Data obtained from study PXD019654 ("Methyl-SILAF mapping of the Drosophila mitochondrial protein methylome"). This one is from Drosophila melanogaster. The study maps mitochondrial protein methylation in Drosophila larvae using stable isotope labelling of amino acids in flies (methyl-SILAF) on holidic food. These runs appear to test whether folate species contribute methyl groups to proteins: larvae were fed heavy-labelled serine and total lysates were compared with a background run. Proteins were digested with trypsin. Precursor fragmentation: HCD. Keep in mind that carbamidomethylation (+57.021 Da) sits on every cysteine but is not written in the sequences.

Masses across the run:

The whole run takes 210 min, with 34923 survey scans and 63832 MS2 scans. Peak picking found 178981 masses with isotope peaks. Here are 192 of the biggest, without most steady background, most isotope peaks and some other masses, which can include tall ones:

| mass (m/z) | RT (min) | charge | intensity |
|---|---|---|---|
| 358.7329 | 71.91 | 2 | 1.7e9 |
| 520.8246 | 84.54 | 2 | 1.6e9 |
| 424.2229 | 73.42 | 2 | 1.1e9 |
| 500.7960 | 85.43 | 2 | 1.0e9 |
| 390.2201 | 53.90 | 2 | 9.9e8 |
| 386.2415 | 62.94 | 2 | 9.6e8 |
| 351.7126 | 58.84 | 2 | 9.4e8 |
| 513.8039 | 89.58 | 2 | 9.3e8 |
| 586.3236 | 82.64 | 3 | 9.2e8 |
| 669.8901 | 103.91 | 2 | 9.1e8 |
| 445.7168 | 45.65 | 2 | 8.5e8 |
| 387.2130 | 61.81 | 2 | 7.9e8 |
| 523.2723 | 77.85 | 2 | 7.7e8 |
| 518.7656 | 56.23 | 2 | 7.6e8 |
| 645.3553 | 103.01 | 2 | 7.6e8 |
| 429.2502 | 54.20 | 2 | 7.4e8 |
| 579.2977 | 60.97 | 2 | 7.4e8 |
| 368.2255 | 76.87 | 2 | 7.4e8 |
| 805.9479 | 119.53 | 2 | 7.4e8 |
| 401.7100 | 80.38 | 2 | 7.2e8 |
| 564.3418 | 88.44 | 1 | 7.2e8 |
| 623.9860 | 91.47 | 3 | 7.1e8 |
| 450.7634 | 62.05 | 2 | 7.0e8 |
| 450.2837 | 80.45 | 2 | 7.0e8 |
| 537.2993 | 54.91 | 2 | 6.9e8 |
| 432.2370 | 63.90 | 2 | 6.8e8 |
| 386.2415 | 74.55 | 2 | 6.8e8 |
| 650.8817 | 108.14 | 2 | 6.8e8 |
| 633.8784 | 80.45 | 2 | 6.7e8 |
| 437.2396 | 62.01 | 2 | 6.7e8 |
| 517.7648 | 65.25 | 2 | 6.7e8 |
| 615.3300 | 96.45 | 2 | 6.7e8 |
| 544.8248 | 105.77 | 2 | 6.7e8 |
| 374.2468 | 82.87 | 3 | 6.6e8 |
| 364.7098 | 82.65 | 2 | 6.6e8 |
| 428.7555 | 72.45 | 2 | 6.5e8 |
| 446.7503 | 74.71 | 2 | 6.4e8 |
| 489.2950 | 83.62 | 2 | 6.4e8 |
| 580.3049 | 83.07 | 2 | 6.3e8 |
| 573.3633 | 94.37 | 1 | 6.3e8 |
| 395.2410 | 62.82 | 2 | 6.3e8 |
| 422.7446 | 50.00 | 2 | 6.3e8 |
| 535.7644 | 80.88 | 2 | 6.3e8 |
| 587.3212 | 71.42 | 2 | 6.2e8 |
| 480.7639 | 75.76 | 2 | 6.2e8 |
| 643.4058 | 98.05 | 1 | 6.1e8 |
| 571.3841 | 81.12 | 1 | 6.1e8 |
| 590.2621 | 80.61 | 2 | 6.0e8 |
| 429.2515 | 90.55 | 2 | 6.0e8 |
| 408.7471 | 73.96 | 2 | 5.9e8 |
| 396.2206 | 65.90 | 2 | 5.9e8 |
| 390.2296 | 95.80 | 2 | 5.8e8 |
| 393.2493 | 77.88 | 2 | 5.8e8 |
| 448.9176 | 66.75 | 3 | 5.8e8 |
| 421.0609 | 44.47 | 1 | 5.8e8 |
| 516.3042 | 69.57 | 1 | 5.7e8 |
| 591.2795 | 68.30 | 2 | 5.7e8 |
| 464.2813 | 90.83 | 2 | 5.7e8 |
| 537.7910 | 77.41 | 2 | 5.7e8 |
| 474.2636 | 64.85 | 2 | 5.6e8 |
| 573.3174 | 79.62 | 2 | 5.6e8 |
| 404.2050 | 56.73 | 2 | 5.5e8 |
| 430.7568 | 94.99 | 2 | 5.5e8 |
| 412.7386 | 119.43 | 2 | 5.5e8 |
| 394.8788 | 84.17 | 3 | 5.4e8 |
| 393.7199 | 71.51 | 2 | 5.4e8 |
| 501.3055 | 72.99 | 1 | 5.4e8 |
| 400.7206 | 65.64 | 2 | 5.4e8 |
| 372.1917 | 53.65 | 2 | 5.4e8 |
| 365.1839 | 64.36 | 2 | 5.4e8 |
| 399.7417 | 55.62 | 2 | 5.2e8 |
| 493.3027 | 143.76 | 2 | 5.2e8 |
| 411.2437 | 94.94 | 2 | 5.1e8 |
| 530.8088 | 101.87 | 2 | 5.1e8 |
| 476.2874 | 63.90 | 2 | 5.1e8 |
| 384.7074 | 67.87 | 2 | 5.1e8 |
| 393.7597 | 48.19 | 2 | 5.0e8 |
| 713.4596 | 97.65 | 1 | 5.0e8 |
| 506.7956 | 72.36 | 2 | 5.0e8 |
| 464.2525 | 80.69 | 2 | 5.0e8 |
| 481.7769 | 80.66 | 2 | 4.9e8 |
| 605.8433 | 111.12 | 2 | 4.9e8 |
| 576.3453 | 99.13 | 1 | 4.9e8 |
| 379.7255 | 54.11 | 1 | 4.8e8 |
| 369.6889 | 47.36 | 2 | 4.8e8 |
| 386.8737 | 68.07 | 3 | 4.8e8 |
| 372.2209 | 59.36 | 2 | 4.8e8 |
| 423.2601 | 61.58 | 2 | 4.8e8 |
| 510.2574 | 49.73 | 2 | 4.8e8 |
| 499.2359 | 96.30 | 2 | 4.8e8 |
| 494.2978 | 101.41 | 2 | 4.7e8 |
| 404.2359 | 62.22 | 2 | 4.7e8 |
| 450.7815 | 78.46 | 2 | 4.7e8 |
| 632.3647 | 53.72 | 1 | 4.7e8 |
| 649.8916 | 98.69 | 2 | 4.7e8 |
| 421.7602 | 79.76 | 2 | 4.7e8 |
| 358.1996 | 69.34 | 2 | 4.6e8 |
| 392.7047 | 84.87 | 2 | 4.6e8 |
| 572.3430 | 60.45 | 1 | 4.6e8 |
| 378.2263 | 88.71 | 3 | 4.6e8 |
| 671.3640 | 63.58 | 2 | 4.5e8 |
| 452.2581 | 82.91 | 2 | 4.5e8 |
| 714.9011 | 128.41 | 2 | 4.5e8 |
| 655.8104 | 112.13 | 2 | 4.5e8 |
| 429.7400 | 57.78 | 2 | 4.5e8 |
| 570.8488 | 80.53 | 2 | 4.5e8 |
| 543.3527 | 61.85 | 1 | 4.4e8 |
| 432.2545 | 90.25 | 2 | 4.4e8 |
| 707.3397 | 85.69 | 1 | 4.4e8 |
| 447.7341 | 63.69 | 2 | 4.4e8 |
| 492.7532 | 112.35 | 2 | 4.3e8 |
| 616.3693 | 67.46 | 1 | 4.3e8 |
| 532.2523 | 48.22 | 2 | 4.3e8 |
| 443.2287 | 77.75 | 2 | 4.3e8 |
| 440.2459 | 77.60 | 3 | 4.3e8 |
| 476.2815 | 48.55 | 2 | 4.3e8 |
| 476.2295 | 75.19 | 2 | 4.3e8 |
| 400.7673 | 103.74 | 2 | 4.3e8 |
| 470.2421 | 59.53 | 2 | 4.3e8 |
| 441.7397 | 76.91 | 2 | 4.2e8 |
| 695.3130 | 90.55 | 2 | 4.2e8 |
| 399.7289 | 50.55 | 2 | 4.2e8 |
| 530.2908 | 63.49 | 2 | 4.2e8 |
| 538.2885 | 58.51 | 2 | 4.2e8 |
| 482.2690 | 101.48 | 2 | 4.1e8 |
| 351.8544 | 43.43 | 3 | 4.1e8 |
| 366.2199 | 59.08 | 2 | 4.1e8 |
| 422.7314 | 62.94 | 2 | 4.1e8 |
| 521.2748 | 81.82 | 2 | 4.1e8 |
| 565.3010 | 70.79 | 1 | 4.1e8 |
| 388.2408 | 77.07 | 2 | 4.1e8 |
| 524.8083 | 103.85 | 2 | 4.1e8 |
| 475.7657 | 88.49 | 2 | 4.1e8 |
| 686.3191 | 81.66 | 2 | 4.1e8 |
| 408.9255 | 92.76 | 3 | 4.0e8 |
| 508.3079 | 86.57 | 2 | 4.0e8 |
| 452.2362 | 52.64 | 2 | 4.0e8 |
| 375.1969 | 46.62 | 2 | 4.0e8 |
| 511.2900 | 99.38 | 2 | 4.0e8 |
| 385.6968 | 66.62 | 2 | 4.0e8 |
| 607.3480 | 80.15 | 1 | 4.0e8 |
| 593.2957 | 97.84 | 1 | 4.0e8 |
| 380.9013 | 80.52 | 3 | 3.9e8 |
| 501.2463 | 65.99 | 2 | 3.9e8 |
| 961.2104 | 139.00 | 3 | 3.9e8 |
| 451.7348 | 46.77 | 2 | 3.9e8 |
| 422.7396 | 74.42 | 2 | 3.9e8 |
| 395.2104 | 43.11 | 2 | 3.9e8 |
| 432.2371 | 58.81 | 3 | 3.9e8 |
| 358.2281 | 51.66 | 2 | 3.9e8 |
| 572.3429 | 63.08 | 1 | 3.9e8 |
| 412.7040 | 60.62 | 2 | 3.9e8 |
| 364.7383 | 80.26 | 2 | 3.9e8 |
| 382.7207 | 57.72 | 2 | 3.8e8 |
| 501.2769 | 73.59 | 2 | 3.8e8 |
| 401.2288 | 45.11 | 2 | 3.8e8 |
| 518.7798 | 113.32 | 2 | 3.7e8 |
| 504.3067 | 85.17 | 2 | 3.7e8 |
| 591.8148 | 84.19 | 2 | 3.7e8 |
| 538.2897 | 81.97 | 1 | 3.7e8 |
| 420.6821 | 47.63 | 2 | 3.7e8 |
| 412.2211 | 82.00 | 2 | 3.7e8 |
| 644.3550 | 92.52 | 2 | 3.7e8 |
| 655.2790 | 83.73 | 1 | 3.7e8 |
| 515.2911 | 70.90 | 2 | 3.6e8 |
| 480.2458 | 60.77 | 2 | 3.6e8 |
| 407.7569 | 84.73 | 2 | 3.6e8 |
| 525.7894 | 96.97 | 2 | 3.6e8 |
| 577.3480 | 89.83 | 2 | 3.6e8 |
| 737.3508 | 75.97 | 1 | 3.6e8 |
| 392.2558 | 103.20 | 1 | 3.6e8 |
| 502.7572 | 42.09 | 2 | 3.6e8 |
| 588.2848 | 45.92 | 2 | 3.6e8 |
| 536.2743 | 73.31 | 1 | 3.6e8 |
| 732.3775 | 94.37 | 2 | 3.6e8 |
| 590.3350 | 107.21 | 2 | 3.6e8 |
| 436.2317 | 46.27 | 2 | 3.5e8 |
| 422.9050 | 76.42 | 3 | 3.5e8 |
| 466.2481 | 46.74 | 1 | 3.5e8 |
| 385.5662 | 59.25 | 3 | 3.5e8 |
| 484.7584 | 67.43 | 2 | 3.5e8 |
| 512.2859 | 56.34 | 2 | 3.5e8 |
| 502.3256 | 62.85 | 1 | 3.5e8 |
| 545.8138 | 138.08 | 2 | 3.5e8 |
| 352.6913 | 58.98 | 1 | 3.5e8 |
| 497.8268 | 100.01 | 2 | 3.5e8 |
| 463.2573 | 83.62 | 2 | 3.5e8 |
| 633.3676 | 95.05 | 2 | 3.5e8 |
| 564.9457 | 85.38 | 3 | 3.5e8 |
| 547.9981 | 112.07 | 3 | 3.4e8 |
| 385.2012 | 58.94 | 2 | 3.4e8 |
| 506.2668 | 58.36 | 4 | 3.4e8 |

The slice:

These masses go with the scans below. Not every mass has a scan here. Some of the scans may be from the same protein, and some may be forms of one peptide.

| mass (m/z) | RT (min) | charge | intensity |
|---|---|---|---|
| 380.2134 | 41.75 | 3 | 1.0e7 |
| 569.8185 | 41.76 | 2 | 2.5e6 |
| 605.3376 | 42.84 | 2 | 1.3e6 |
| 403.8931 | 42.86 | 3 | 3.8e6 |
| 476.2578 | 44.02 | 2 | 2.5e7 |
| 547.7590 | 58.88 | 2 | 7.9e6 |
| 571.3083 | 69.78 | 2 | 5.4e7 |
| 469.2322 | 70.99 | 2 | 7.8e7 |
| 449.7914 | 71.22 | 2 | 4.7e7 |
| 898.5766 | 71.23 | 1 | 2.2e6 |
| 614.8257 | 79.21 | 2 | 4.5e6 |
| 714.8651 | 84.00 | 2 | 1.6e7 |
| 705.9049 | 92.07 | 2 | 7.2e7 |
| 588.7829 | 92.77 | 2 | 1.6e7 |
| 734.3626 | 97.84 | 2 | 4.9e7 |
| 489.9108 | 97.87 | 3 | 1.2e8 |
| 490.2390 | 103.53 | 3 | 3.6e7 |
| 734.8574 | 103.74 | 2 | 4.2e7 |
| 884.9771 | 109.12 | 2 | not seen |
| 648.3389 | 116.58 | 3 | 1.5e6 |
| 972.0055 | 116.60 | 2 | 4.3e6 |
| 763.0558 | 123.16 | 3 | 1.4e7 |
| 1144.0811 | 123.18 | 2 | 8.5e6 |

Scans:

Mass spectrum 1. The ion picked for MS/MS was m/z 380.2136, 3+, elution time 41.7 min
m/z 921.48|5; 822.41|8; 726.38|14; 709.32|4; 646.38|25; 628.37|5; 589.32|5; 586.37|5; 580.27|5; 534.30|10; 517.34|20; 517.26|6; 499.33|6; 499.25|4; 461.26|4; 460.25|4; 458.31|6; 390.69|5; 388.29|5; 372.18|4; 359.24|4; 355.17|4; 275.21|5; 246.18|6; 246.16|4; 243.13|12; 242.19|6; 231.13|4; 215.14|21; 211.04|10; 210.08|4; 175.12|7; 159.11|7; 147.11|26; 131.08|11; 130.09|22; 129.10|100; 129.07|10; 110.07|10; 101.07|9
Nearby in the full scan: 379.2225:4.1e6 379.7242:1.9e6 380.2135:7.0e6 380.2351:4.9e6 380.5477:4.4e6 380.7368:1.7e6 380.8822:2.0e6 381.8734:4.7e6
Proposed sequence: AGGVKHDDLVK (99%)
Source protein: Mitochondrial-processing peptidase subunit beta (UQCR-C1, Q9VFF0)
Identified fragments: 147.11 (y1); 246.18 (y2); 589.32 (y5); 726.38 (y6); 534.30 (y10(2+)); 129.07 (b2); 390.69 (b8(2+)); 129.10 (y1-H2O); 130.09 (y1-NH3); 101.07 (a2); 110.07 (imm(H))

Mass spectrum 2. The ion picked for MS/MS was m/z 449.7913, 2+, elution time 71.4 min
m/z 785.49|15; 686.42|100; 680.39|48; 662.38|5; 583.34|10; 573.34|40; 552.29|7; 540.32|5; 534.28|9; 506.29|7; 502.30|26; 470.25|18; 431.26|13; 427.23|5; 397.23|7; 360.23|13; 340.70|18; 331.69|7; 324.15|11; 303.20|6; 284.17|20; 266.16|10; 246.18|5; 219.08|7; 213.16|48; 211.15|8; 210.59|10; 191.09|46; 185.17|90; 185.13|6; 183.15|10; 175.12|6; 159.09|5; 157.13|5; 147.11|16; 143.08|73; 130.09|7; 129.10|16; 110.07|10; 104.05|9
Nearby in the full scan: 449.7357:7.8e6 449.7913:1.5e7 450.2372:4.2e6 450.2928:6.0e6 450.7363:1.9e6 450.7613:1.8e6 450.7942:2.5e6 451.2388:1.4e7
Proposed sequence: IVLAAAGGVK (99%)
Source protein: Mitochondrial-processing peptidase subunit beta (UQCR-C1, Q9VFF0)
Identified fragments: 147.11 (y1); 246.18 (y2); 303.20 (y3); 360.23 (y4); 431.26 (y5); 502.30 (y6); 573.34 (y7); 686.42 (y8); 785.49 (y9); 213.16 (b2); 129.10 (y1-H2O); 130.09 (y1-NH3); 185.17 (a2); 143.08 (int. AA); 157.13 (int. LA-CO); 185.13 (int. LA)

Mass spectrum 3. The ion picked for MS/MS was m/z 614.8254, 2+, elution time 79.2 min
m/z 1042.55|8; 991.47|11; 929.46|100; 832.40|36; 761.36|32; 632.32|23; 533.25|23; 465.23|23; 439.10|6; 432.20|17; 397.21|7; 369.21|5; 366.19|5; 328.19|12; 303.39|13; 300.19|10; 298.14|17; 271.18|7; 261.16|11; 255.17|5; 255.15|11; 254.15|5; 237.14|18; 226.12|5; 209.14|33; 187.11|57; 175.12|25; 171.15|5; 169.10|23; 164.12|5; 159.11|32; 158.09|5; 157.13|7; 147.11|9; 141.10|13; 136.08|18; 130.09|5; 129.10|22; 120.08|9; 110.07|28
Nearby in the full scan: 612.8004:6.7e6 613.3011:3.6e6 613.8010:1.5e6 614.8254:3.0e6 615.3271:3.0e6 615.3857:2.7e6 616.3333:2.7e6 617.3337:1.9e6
Proposed sequence: SVLPAEVTPCR (99%)
Source protein: Mitochondrial-processing peptidase subunit beta (UQCR-C1, Q9VFF0)
Identified fragments: 175.12 (y1); 432.20 (y3); 533.25 (y4); 632.32 (y5); 761.36 (y6); 832.40 (y7); 929.46 (y8); 465.23 (y8(2+)); 1042.55 (y9); 187.11 (b2); 300.19 (b3); 158.09 (y1-NH3); 169.10 (b2-H2O); 159.11 (a2); 298.14 (int. PAE); 397.21 (int. PAEV)

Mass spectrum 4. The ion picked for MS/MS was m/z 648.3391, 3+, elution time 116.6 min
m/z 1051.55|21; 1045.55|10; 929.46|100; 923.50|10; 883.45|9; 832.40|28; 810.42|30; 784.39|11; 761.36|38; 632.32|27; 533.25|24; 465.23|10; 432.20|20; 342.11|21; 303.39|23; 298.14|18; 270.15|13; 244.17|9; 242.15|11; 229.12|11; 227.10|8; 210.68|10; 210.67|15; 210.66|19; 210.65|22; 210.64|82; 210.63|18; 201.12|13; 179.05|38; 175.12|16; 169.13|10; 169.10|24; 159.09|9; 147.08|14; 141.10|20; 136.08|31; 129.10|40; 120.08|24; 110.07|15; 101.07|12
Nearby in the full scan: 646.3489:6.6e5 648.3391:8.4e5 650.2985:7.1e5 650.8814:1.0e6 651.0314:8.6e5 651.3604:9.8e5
Compared with scan 3, this peptide measures about 714.36 Da heavier. The peaks in common include scan 3's y1, y3, y4, y5, y6, y7, y8 and y8(2+).
Proposed sequence: SSLGGLEASVLPAEVTPCR (90%)
Source protein: Mitochondrial-processing peptidase subunit beta (UQCR-C1, Q9VFF0)
Identified fragments: 175.12 (y1); 432.20 (y3); 533.25 (y4); 632.32 (y5); 761.36 (y6); 832.40 (y7); 929.46 (y8); 465.23 (y8(2+)); 270.15 (b3-H2O); 784.39 (b9-H2O); 883.45 (b10-H2O); 147.08 (a2); 298.14 (int. PAE)

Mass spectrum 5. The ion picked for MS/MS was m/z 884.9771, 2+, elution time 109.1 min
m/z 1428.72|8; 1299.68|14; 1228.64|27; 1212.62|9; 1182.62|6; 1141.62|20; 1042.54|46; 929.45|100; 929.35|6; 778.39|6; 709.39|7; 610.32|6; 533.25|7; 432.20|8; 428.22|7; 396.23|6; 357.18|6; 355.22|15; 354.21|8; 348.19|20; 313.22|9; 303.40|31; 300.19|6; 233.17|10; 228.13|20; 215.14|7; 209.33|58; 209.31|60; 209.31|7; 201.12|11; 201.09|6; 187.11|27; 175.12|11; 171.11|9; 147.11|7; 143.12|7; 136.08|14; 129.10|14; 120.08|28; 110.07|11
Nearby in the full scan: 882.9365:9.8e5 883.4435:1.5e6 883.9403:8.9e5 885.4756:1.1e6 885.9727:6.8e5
Compared with scan 4, the neutral mass is about 174.06 Da lighter. Recurring here: scan 4's y1, y3, y4 and y8.
Proposed sequence: LGGLEASVLPAEVTPCR (90%)
Source protein: Mitochondrial-processing peptidase subunit beta (UQCR-C1, Q9VFF0)
Identified fragments: 175.12 (y1); 432.20 (y3); 533.25 (y4); 929.45 (y8); 1042.54 (y9); 1141.62 (y10); 1228.64 (y11); 1299.68 (y12); 1428.72 (y13); 171.11 (b2); 228.13 (b3); 610.32 (b7-H2O); 709.39 (b8-H2O); 143.12 (a2); 187.11 (int. SV); 201.09 (int. EA); 201.12 (int. VT); 300.19 (int. SVL); 357.18 (int. GGLE)

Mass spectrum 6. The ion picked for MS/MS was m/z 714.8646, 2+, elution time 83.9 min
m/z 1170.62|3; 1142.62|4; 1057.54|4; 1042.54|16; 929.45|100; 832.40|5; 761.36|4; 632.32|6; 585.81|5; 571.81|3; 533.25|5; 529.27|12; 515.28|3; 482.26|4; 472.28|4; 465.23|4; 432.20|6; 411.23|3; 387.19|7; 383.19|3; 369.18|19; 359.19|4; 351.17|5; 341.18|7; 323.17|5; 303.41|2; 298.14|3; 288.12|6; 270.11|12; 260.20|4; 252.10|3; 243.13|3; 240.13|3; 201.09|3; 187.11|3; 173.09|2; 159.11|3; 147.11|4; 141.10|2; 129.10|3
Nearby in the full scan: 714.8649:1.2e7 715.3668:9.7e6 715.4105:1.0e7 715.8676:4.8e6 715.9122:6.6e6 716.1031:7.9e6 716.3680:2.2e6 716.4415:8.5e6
Relative to scan 3, the neutral mass is about 200.08 Da heavier. The peaks in common include that scan's y3, y4, y5, y6, y7, y8, y8(2+) and y9. Shifted by that mass: that scan's b2 to 387.19 (b4 here).
Proposed sequence: EASVLPAEVTPCR (99%)
Source protein: Mitochondrial-processing peptidase subunit beta (UQCR-C1, Q9VFF0)
Identified fragments: 432.20 (y3); 533.25 (y4); 632.32 (y5); 761.36 (y6); 832.40 (y7); 929.45 (y8); 465.23 (y8(2+)); 1042.54 (y9); 201.09 (b2); 288.12 (b3); 387.19 (b4); 270.11 (b3-H2O); 369.18 (b4-H2O); 482.26 (b5-H2O); 173.09 (a2); 359.19 (a4); 159.11 (int. SV-CO); 187.11 (int. SV); 298.14 (int. PAE); 411.23 (int. LPAE)

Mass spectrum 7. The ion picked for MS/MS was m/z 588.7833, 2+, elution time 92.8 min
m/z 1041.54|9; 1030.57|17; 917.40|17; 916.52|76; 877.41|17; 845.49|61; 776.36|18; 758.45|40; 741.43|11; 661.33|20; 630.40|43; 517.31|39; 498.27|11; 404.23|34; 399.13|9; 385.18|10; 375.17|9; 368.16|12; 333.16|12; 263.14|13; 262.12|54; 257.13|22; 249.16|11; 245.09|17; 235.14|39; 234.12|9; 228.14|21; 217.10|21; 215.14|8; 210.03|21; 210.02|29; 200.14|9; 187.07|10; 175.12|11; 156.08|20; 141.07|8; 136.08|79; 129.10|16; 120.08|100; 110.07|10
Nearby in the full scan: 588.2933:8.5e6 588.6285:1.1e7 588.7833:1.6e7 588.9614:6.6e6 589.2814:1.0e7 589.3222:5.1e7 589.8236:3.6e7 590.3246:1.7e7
Proposed sequence: ADLTDYIQTH (99%)
Source protein: Mitochondrial-processing peptidase subunit beta (UQCR-C1, Q9VFF0)
Identified fragments: 156.08 (y1); 257.13 (y2); 385.18 (y3); 498.27 (y4); 661.33 (y5); 776.36 (y6); 877.41 (y7); 187.07 (b2); 368.16 (y3-NH3); 110.07 (imm(H)); 136.08 (imm(Y))

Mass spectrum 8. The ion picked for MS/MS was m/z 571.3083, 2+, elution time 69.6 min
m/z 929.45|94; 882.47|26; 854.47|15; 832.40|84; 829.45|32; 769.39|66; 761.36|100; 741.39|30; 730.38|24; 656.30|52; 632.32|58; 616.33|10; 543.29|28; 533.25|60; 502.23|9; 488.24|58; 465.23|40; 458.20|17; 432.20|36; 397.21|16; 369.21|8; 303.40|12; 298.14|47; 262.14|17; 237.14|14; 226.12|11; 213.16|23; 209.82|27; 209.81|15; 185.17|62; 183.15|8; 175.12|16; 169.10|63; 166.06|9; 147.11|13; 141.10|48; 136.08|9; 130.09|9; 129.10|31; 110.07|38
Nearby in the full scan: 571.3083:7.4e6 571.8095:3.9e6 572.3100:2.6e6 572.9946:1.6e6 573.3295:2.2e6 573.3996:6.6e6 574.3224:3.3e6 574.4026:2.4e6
Relative to scan 3, the neutral mass is about 87.03 Da lighter. Shared peaks include scan 3's y1, y3, y4, y5, y6, y7, y8 and y8(2+). Shifted by that mass: that scan's b3 to 213.16 (b2 here).
Proposed sequence: VLPAEVTPCR (99%)
Source protein: Mitochondrial-processing peptidase subunit beta (UQCR-C1, Q9VFF0)
Identified fragments: 175.12 (y1); 432.20 (y3); 533.25 (y4); 632.32 (y5); 761.36 (y6); 832.40 (y7); 929.45 (y8); 465.23 (y8(2+)); 213.16 (b2); 185.17 (a2); 141.10 (int. PA-CO); 169.10 (int. PA); 298.14 (int. PAE); 397.21 (int. PAEV)

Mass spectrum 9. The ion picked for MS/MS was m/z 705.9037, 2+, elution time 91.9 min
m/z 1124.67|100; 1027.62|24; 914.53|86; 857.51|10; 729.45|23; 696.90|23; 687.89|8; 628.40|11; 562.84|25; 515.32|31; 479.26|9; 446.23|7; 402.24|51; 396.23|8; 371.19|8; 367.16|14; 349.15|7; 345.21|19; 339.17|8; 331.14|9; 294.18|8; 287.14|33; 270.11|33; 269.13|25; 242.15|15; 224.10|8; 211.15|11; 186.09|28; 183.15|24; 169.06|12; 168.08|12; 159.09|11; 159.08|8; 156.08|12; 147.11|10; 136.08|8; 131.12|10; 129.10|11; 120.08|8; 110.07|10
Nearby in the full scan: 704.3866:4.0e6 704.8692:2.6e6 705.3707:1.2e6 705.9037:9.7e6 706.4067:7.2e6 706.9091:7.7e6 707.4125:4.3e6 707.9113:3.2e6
Proposed sequence: QGTPLGQTILGPTK (99%)
Source protein: Mitochondrial-processing peptidase subunit beta (UQCR-C1, Q9VFF0)
Identified fragments: 147.11 (y1); 345.21 (y3); 402.24 (y4); 515.32 (y5); 628.40 (y6); 729.45 (y7); 857.51 (y8); 914.53 (y9); 1027.62 (y10); 1124.67 (y11); 562.84 (y11(2+)); 186.09 (b2); 287.14 (b3); 129.10 (y1-H2O); 168.08 (b2-H2O); 169.06 (b2-NH3); 269.13 (b3-H2O); 270.11 (b3-NH3); 367.16 (b4-NH3); 479.26 (b5-H2O); 696.90 (parent-H2O(2+)); 159.08 (int. GT); 183.15 (int. PL-CO); 211.15 (int. PL); 396.23 (int. PLGQ)

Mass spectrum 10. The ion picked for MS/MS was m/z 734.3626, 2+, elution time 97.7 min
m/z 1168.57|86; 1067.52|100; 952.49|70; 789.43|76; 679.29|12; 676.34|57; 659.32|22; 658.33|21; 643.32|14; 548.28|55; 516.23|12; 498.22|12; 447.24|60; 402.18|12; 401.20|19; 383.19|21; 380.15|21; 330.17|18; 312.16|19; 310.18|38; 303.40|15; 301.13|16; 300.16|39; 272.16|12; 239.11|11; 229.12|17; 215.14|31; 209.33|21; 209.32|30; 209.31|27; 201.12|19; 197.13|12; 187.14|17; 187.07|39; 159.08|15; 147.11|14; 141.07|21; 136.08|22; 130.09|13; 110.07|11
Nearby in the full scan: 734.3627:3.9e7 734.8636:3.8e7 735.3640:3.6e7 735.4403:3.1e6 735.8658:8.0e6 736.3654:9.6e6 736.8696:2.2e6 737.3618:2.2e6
Compared with scan 7, this peptide measures about 291.16 Da heavier. The peaks in common include that scan's b2. Shifted by that mass: scan 7's y1 to 447.24 (y3 here), y2 to 548.28 (y4 here), y3 to 676.34 (y5 here), y4 to 789.43 (y6 here), y5 to 952.49 (y7 here).
Proposed sequence: ADLTDYIQTHYK (99%)
Source protein: Mitochondrial-processing peptidase subunit beta (UQCR-C1, Q9VFF0)
Identified fragments: 147.11 (y1); 310.18 (y2); 447.24 (y3); 548.28 (y4); 676.34 (y5); 789.43 (y6); 952.49 (y7); 1067.52 (y8); 1168.57 (y9); 187.07 (b2); 300.16 (b3); 401.20 (b4); 516.23 (b5); 679.29 (b6); 130.09 (y1-NH3); 658.33 (y5-H2O); 659.32 (y5-NH3); 383.19 (b4-H2O); 498.22 (b5-H2O); 159.08 (a2); 272.16 (a3); 187.14 (int. LT-CO); 197.13 (int. LT-H2O); 201.12 (int. DL-CO); 215.14 (int. LT); 229.12 (int. DL); 239.11 (int. TH); 301.13 (int. HY); 312.16 (int. DLT-H2O); 330.17 (int. DLT); 380.15 (int. TDY); 402.18 (int. THY); 110.07 (imm(H)); 136.08 (imm(Y))

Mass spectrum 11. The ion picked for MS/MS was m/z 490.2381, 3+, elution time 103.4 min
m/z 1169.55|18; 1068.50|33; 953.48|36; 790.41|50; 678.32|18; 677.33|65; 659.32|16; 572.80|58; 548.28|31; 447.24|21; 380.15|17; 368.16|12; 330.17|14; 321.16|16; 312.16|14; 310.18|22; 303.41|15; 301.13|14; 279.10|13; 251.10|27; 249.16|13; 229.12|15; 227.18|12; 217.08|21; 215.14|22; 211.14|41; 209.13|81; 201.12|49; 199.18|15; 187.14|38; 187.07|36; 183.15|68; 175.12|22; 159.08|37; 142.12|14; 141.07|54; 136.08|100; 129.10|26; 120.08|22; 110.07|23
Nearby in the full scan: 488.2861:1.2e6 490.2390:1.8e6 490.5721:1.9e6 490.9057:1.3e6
Relative to scan 10, the neutral mass is about 0.98 Da heavier. The peaks in common include scan 10's b2, y2, y3 and y4. Shifted by that mass: scan 10's y5 to 677.33, y6 to 790.41, y7 to 953.48, y8 to 1068.50, y9 to 1169.55.
Proposed sequence: ADLTDYIQ(deam)THYK (99%)
Source protein: Mitochondrial-processing peptidase subunit beta (UQCR-C1, Q9VFF0)
Identified fragments: 310.18 (y2); 447.24 (y3); 548.28 (y4); 677.33 (y5); 790.41 (y6); 953.48 (y7); 1068.50 (y8); 1169.55 (y9); 187.07 (b2); 129.10 (y1-H2O); 659.32 (y5-H2O); 330.17 (y5-H2O(2+)); 159.08 (a2); 187.14 (int. LT-CO); 201.12 (int. DL-CO); 215.14 (int. LT); 217.08 (int. TD); 229.12 (int. DL); 251.10 (int. DY-CO); 279.10 (int. DY); 301.13 (int. HY); 368.16 (int. Q(deam)TH); 380.15 (int. TDY); 110.07 (imm(H)); 136.08 (imm(Y))

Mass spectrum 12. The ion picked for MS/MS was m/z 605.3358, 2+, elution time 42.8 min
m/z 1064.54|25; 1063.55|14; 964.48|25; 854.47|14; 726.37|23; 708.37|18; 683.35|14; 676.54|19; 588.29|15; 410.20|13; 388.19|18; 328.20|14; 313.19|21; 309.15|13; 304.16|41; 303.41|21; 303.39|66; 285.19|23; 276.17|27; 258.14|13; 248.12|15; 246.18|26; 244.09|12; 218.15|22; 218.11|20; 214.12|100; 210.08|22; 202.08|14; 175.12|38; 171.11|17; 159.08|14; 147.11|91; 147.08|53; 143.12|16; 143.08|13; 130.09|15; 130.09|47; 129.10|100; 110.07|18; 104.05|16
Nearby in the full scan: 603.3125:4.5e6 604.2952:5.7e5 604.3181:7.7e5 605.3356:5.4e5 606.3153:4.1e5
Compared with scan 1, this peptide measures about 71.04 Da heavier. The peaks in common include scan 1's y1, y2 and y6.
Proposed sequence: AAGGVKHDDLVK (85%)
Source protein: Mitochondrial-processing peptidase subunit beta (UQCR-C1, Q9VFF0)
Identified fragments: 147.11 (y1); 246.18 (y2); 726.37 (y6); 854.47 (y7); 143.08 (b2); 964.48 (b10); 1063.55 (b11); 129.10 (y1-H2O); 130.09 (y1-NH3); 708.37 (y6-H2O); 214.12 (int. GGV); 285.19 (int. GVK); 110.07 (imm(H))

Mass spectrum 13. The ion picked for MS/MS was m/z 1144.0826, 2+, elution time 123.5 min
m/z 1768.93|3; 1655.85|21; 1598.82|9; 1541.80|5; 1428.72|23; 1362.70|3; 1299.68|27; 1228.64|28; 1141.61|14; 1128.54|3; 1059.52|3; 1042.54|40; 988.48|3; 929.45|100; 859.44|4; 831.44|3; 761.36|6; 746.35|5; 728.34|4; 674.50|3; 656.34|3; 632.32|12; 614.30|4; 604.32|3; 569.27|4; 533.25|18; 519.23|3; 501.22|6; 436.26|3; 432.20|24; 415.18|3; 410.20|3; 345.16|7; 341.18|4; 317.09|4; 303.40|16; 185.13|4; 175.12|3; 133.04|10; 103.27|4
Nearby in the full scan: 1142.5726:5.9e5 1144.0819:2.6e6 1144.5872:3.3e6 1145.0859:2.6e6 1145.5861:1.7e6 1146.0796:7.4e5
Relative to scan 4, this peptide measures about 344.16 Da heavier. Recurring here: scan 4's y1, y3, y4, y6 and y8.
Proposed sequence: LACSSLGGLEASVLPAEVTPCR (99%)
Source protein: Mitochondrial-processing peptidase subunit beta (UQCR-C1, Q9VFF0)
Identified fragments: 175.12 (y1); 432.20 (y3); 533.25 (y4); 761.36 (y6); 929.45 (y8); 1042.54 (y9); 1141.61 (y10); 1228.64 (y11); 1299.68 (y12); 1428.72 (y13); 1541.80 (y14); 1598.82 (y15); 1768.93 (y17); 185.13 (b2); 345.16 (b3); 519.23 (b5); 746.35 (b8); 859.44 (b9); 988.48 (b10); 1059.52 (b11); 1655.85 (b17); 415.18 (y3-NH3); 501.22 (b5-H2O); 614.30 (b6-H2O); 728.34 (b8-H2O); 1128.54 (b12-H2O); 831.44 (a9); 133.04 (imm(C(cam)))

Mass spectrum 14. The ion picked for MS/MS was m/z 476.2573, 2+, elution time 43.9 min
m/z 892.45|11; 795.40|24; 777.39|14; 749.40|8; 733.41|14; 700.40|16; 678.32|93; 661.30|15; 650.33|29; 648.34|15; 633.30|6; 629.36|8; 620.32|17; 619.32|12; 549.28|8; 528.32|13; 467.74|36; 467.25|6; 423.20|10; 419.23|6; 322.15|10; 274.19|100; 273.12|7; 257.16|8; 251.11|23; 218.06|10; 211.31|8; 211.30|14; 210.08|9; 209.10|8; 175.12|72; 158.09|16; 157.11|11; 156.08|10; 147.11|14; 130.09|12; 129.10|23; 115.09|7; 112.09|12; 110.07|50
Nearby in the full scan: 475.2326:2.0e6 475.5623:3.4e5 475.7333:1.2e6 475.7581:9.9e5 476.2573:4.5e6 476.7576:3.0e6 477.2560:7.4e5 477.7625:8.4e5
Proposed sequence: RFTGSEVR (99%)
Source protein: Mitochondrial-processing peptidase subunit beta (UQCR-C1, Q9VFF0)
Identified fragments: 175.12 (y1); 274.19 (y2); 648.34 (y6); 795.40 (y7); 549.28 (b5); 678.32 (b6); 777.39 (b7); 157.11 (y1-H2O); 158.09 (y1-NH3); 257.16 (y2-NH3); 661.30 (b6-NH3); 650.33 (a6); 749.40 (a7); 467.25 (parent-H2O(2+)); 467.74 (parent-NH3(2+)); 112.09 (imm(R-NH3))

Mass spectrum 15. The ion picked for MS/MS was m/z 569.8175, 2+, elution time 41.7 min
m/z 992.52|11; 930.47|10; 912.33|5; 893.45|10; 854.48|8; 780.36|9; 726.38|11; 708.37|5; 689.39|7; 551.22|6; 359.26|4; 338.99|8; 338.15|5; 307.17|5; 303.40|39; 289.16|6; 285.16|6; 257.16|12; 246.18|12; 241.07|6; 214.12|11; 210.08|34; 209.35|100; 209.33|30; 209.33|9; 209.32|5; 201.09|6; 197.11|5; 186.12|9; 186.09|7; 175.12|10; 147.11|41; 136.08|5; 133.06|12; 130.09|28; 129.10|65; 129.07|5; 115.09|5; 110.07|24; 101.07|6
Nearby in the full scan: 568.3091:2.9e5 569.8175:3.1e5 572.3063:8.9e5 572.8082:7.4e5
Same neutral mass as scan 1, at another charge and at about the same time. Recurring here: that scan's b2, y1, y2 and y6.
Proposed sequence: AGGVKHDDLVK (99%)
Source protein: Mitochondrial-processing peptidase subunit beta (UQCR-C1, Q9VFF0)
Identified fragments: 147.11 (y1); 246.18 (y2); 359.26 (y3); 726.38 (y6); 854.48 (y7); 129.07 (b2); 186.09 (b3); 285.16 (b4); 780.36 (b8); 893.45 (b9); 992.52 (b10); 129.10 (y1-H2O); 130.09 (y1-NH3); 708.37 (y6-H2O); 101.07 (a2); 257.16 (a4); 214.12 (int. GGV); 110.07 (imm(H))

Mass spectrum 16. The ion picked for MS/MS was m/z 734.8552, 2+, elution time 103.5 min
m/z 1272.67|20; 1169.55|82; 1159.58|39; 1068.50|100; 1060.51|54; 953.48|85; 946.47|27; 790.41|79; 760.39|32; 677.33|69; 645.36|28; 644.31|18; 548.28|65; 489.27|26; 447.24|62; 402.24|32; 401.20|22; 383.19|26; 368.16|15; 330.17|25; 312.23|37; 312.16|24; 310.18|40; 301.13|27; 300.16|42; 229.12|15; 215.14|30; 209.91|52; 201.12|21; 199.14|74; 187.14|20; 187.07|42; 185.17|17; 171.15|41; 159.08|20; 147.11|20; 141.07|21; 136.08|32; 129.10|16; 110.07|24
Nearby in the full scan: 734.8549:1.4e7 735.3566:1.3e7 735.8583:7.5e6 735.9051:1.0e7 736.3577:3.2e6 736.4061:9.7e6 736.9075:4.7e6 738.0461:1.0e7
The same neutral mass as scan 11, in a different charge state and at about the same time. Shared peaks include that scan's y2, y3, y4, y5, y6, y7, y8 and y9.
Proposed sequence: ADLTDYIQ(deam)THYK (99%)
Source protein: Mitochondrial-processing peptidase subunit beta (UQCR-C1, Q9VFF0)
Identified fragments: 147.11 (y1); 310.18 (y2); 447.24 (y3); 548.28 (y4); 677.33 (y5); 790.41 (y6); 953.48 (y7); 1068.50 (y8); 1169.55 (y9); 187.07 (b2); 300.16 (b3); 401.20 (b4); 129.10 (y1-H2O); 383.19 (b4-H2O); 159.08 (a2); 187.14 (int. LT-CO); 201.12 (int. DL-CO); 215.14 (int. LT); 229.12 (int. DL); 301.13 (int. HY); 312.16 (int. DLT-H2O); 330.17 (int. DLT); 368.16 (int. Q(deam)TH); 110.07 (imm(H)); 136.08 (imm(Y))

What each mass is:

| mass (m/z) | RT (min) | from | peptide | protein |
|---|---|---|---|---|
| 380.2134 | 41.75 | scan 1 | AGGVKHDDLVK | UQCR-C1 |
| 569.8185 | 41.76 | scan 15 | AGGVKHDDLVK | UQCR-C1 |
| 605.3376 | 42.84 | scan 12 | AAGGVKHDDLVK | UQCR-C1 |
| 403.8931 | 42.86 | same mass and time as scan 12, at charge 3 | AAGGVKHDDLVK | UQCR-C1 |
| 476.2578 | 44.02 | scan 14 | RFTGSEVR | UQCR-C1 |
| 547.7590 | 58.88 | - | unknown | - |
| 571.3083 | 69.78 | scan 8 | VLPAEVTPCR | UQCR-C1 |
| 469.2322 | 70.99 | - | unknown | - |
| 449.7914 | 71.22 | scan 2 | IVLAAAGGVK | UQCR-C1 |
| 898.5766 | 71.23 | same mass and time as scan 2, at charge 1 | IVLAAAGGVK | UQCR-C1 |
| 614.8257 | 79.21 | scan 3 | SVLPAEVTPCR | UQCR-C1 |
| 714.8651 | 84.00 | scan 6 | EASVLPAEVTPCR | UQCR-C1 |
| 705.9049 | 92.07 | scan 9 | QGTPLGQTILGPTK | UQCR-C1 |
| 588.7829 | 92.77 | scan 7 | ADLTDYIQTH | UQCR-C1 |
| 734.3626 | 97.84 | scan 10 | ADLTDYIQTHYK | UQCR-C1 |
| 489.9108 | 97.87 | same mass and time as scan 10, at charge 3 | ADLTDYIQTHYK | UQCR-C1 |
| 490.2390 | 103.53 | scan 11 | ADLTDYIQ(deam)THYK | UQCR-C1 |
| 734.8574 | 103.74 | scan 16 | ADLTDYIQ(deam)THYK | UQCR-C1 |
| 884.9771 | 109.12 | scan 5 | LGGLEASVLPAEVTPCR | UQCR-C1 |
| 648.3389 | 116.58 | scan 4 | SSLGGLEASVLPAEVTPCR | UQCR-C1 |
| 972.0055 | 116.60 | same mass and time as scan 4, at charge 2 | SSLGGLEASVLPAEVTPCR | UQCR-C1 |
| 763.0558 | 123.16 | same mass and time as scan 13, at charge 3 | LACSSLGGLEASVLPAEVTPCR | UQCR-C1 |
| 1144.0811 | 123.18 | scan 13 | LACSSLGGLEASVLPAEVTPCR | UQCR-C1 |

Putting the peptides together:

- Scans 1, 2, 3, 4, 5, 6, 7, 8, 9, 10, 11, 12, 13, 14, 15 and 16: 13 peptides of Mitochondrial-processing peptidase subunit beta (UQCR-C1, Q9VFF0). These scans cover residues 186-199, 207-218 and 222-266 of its 470 residues.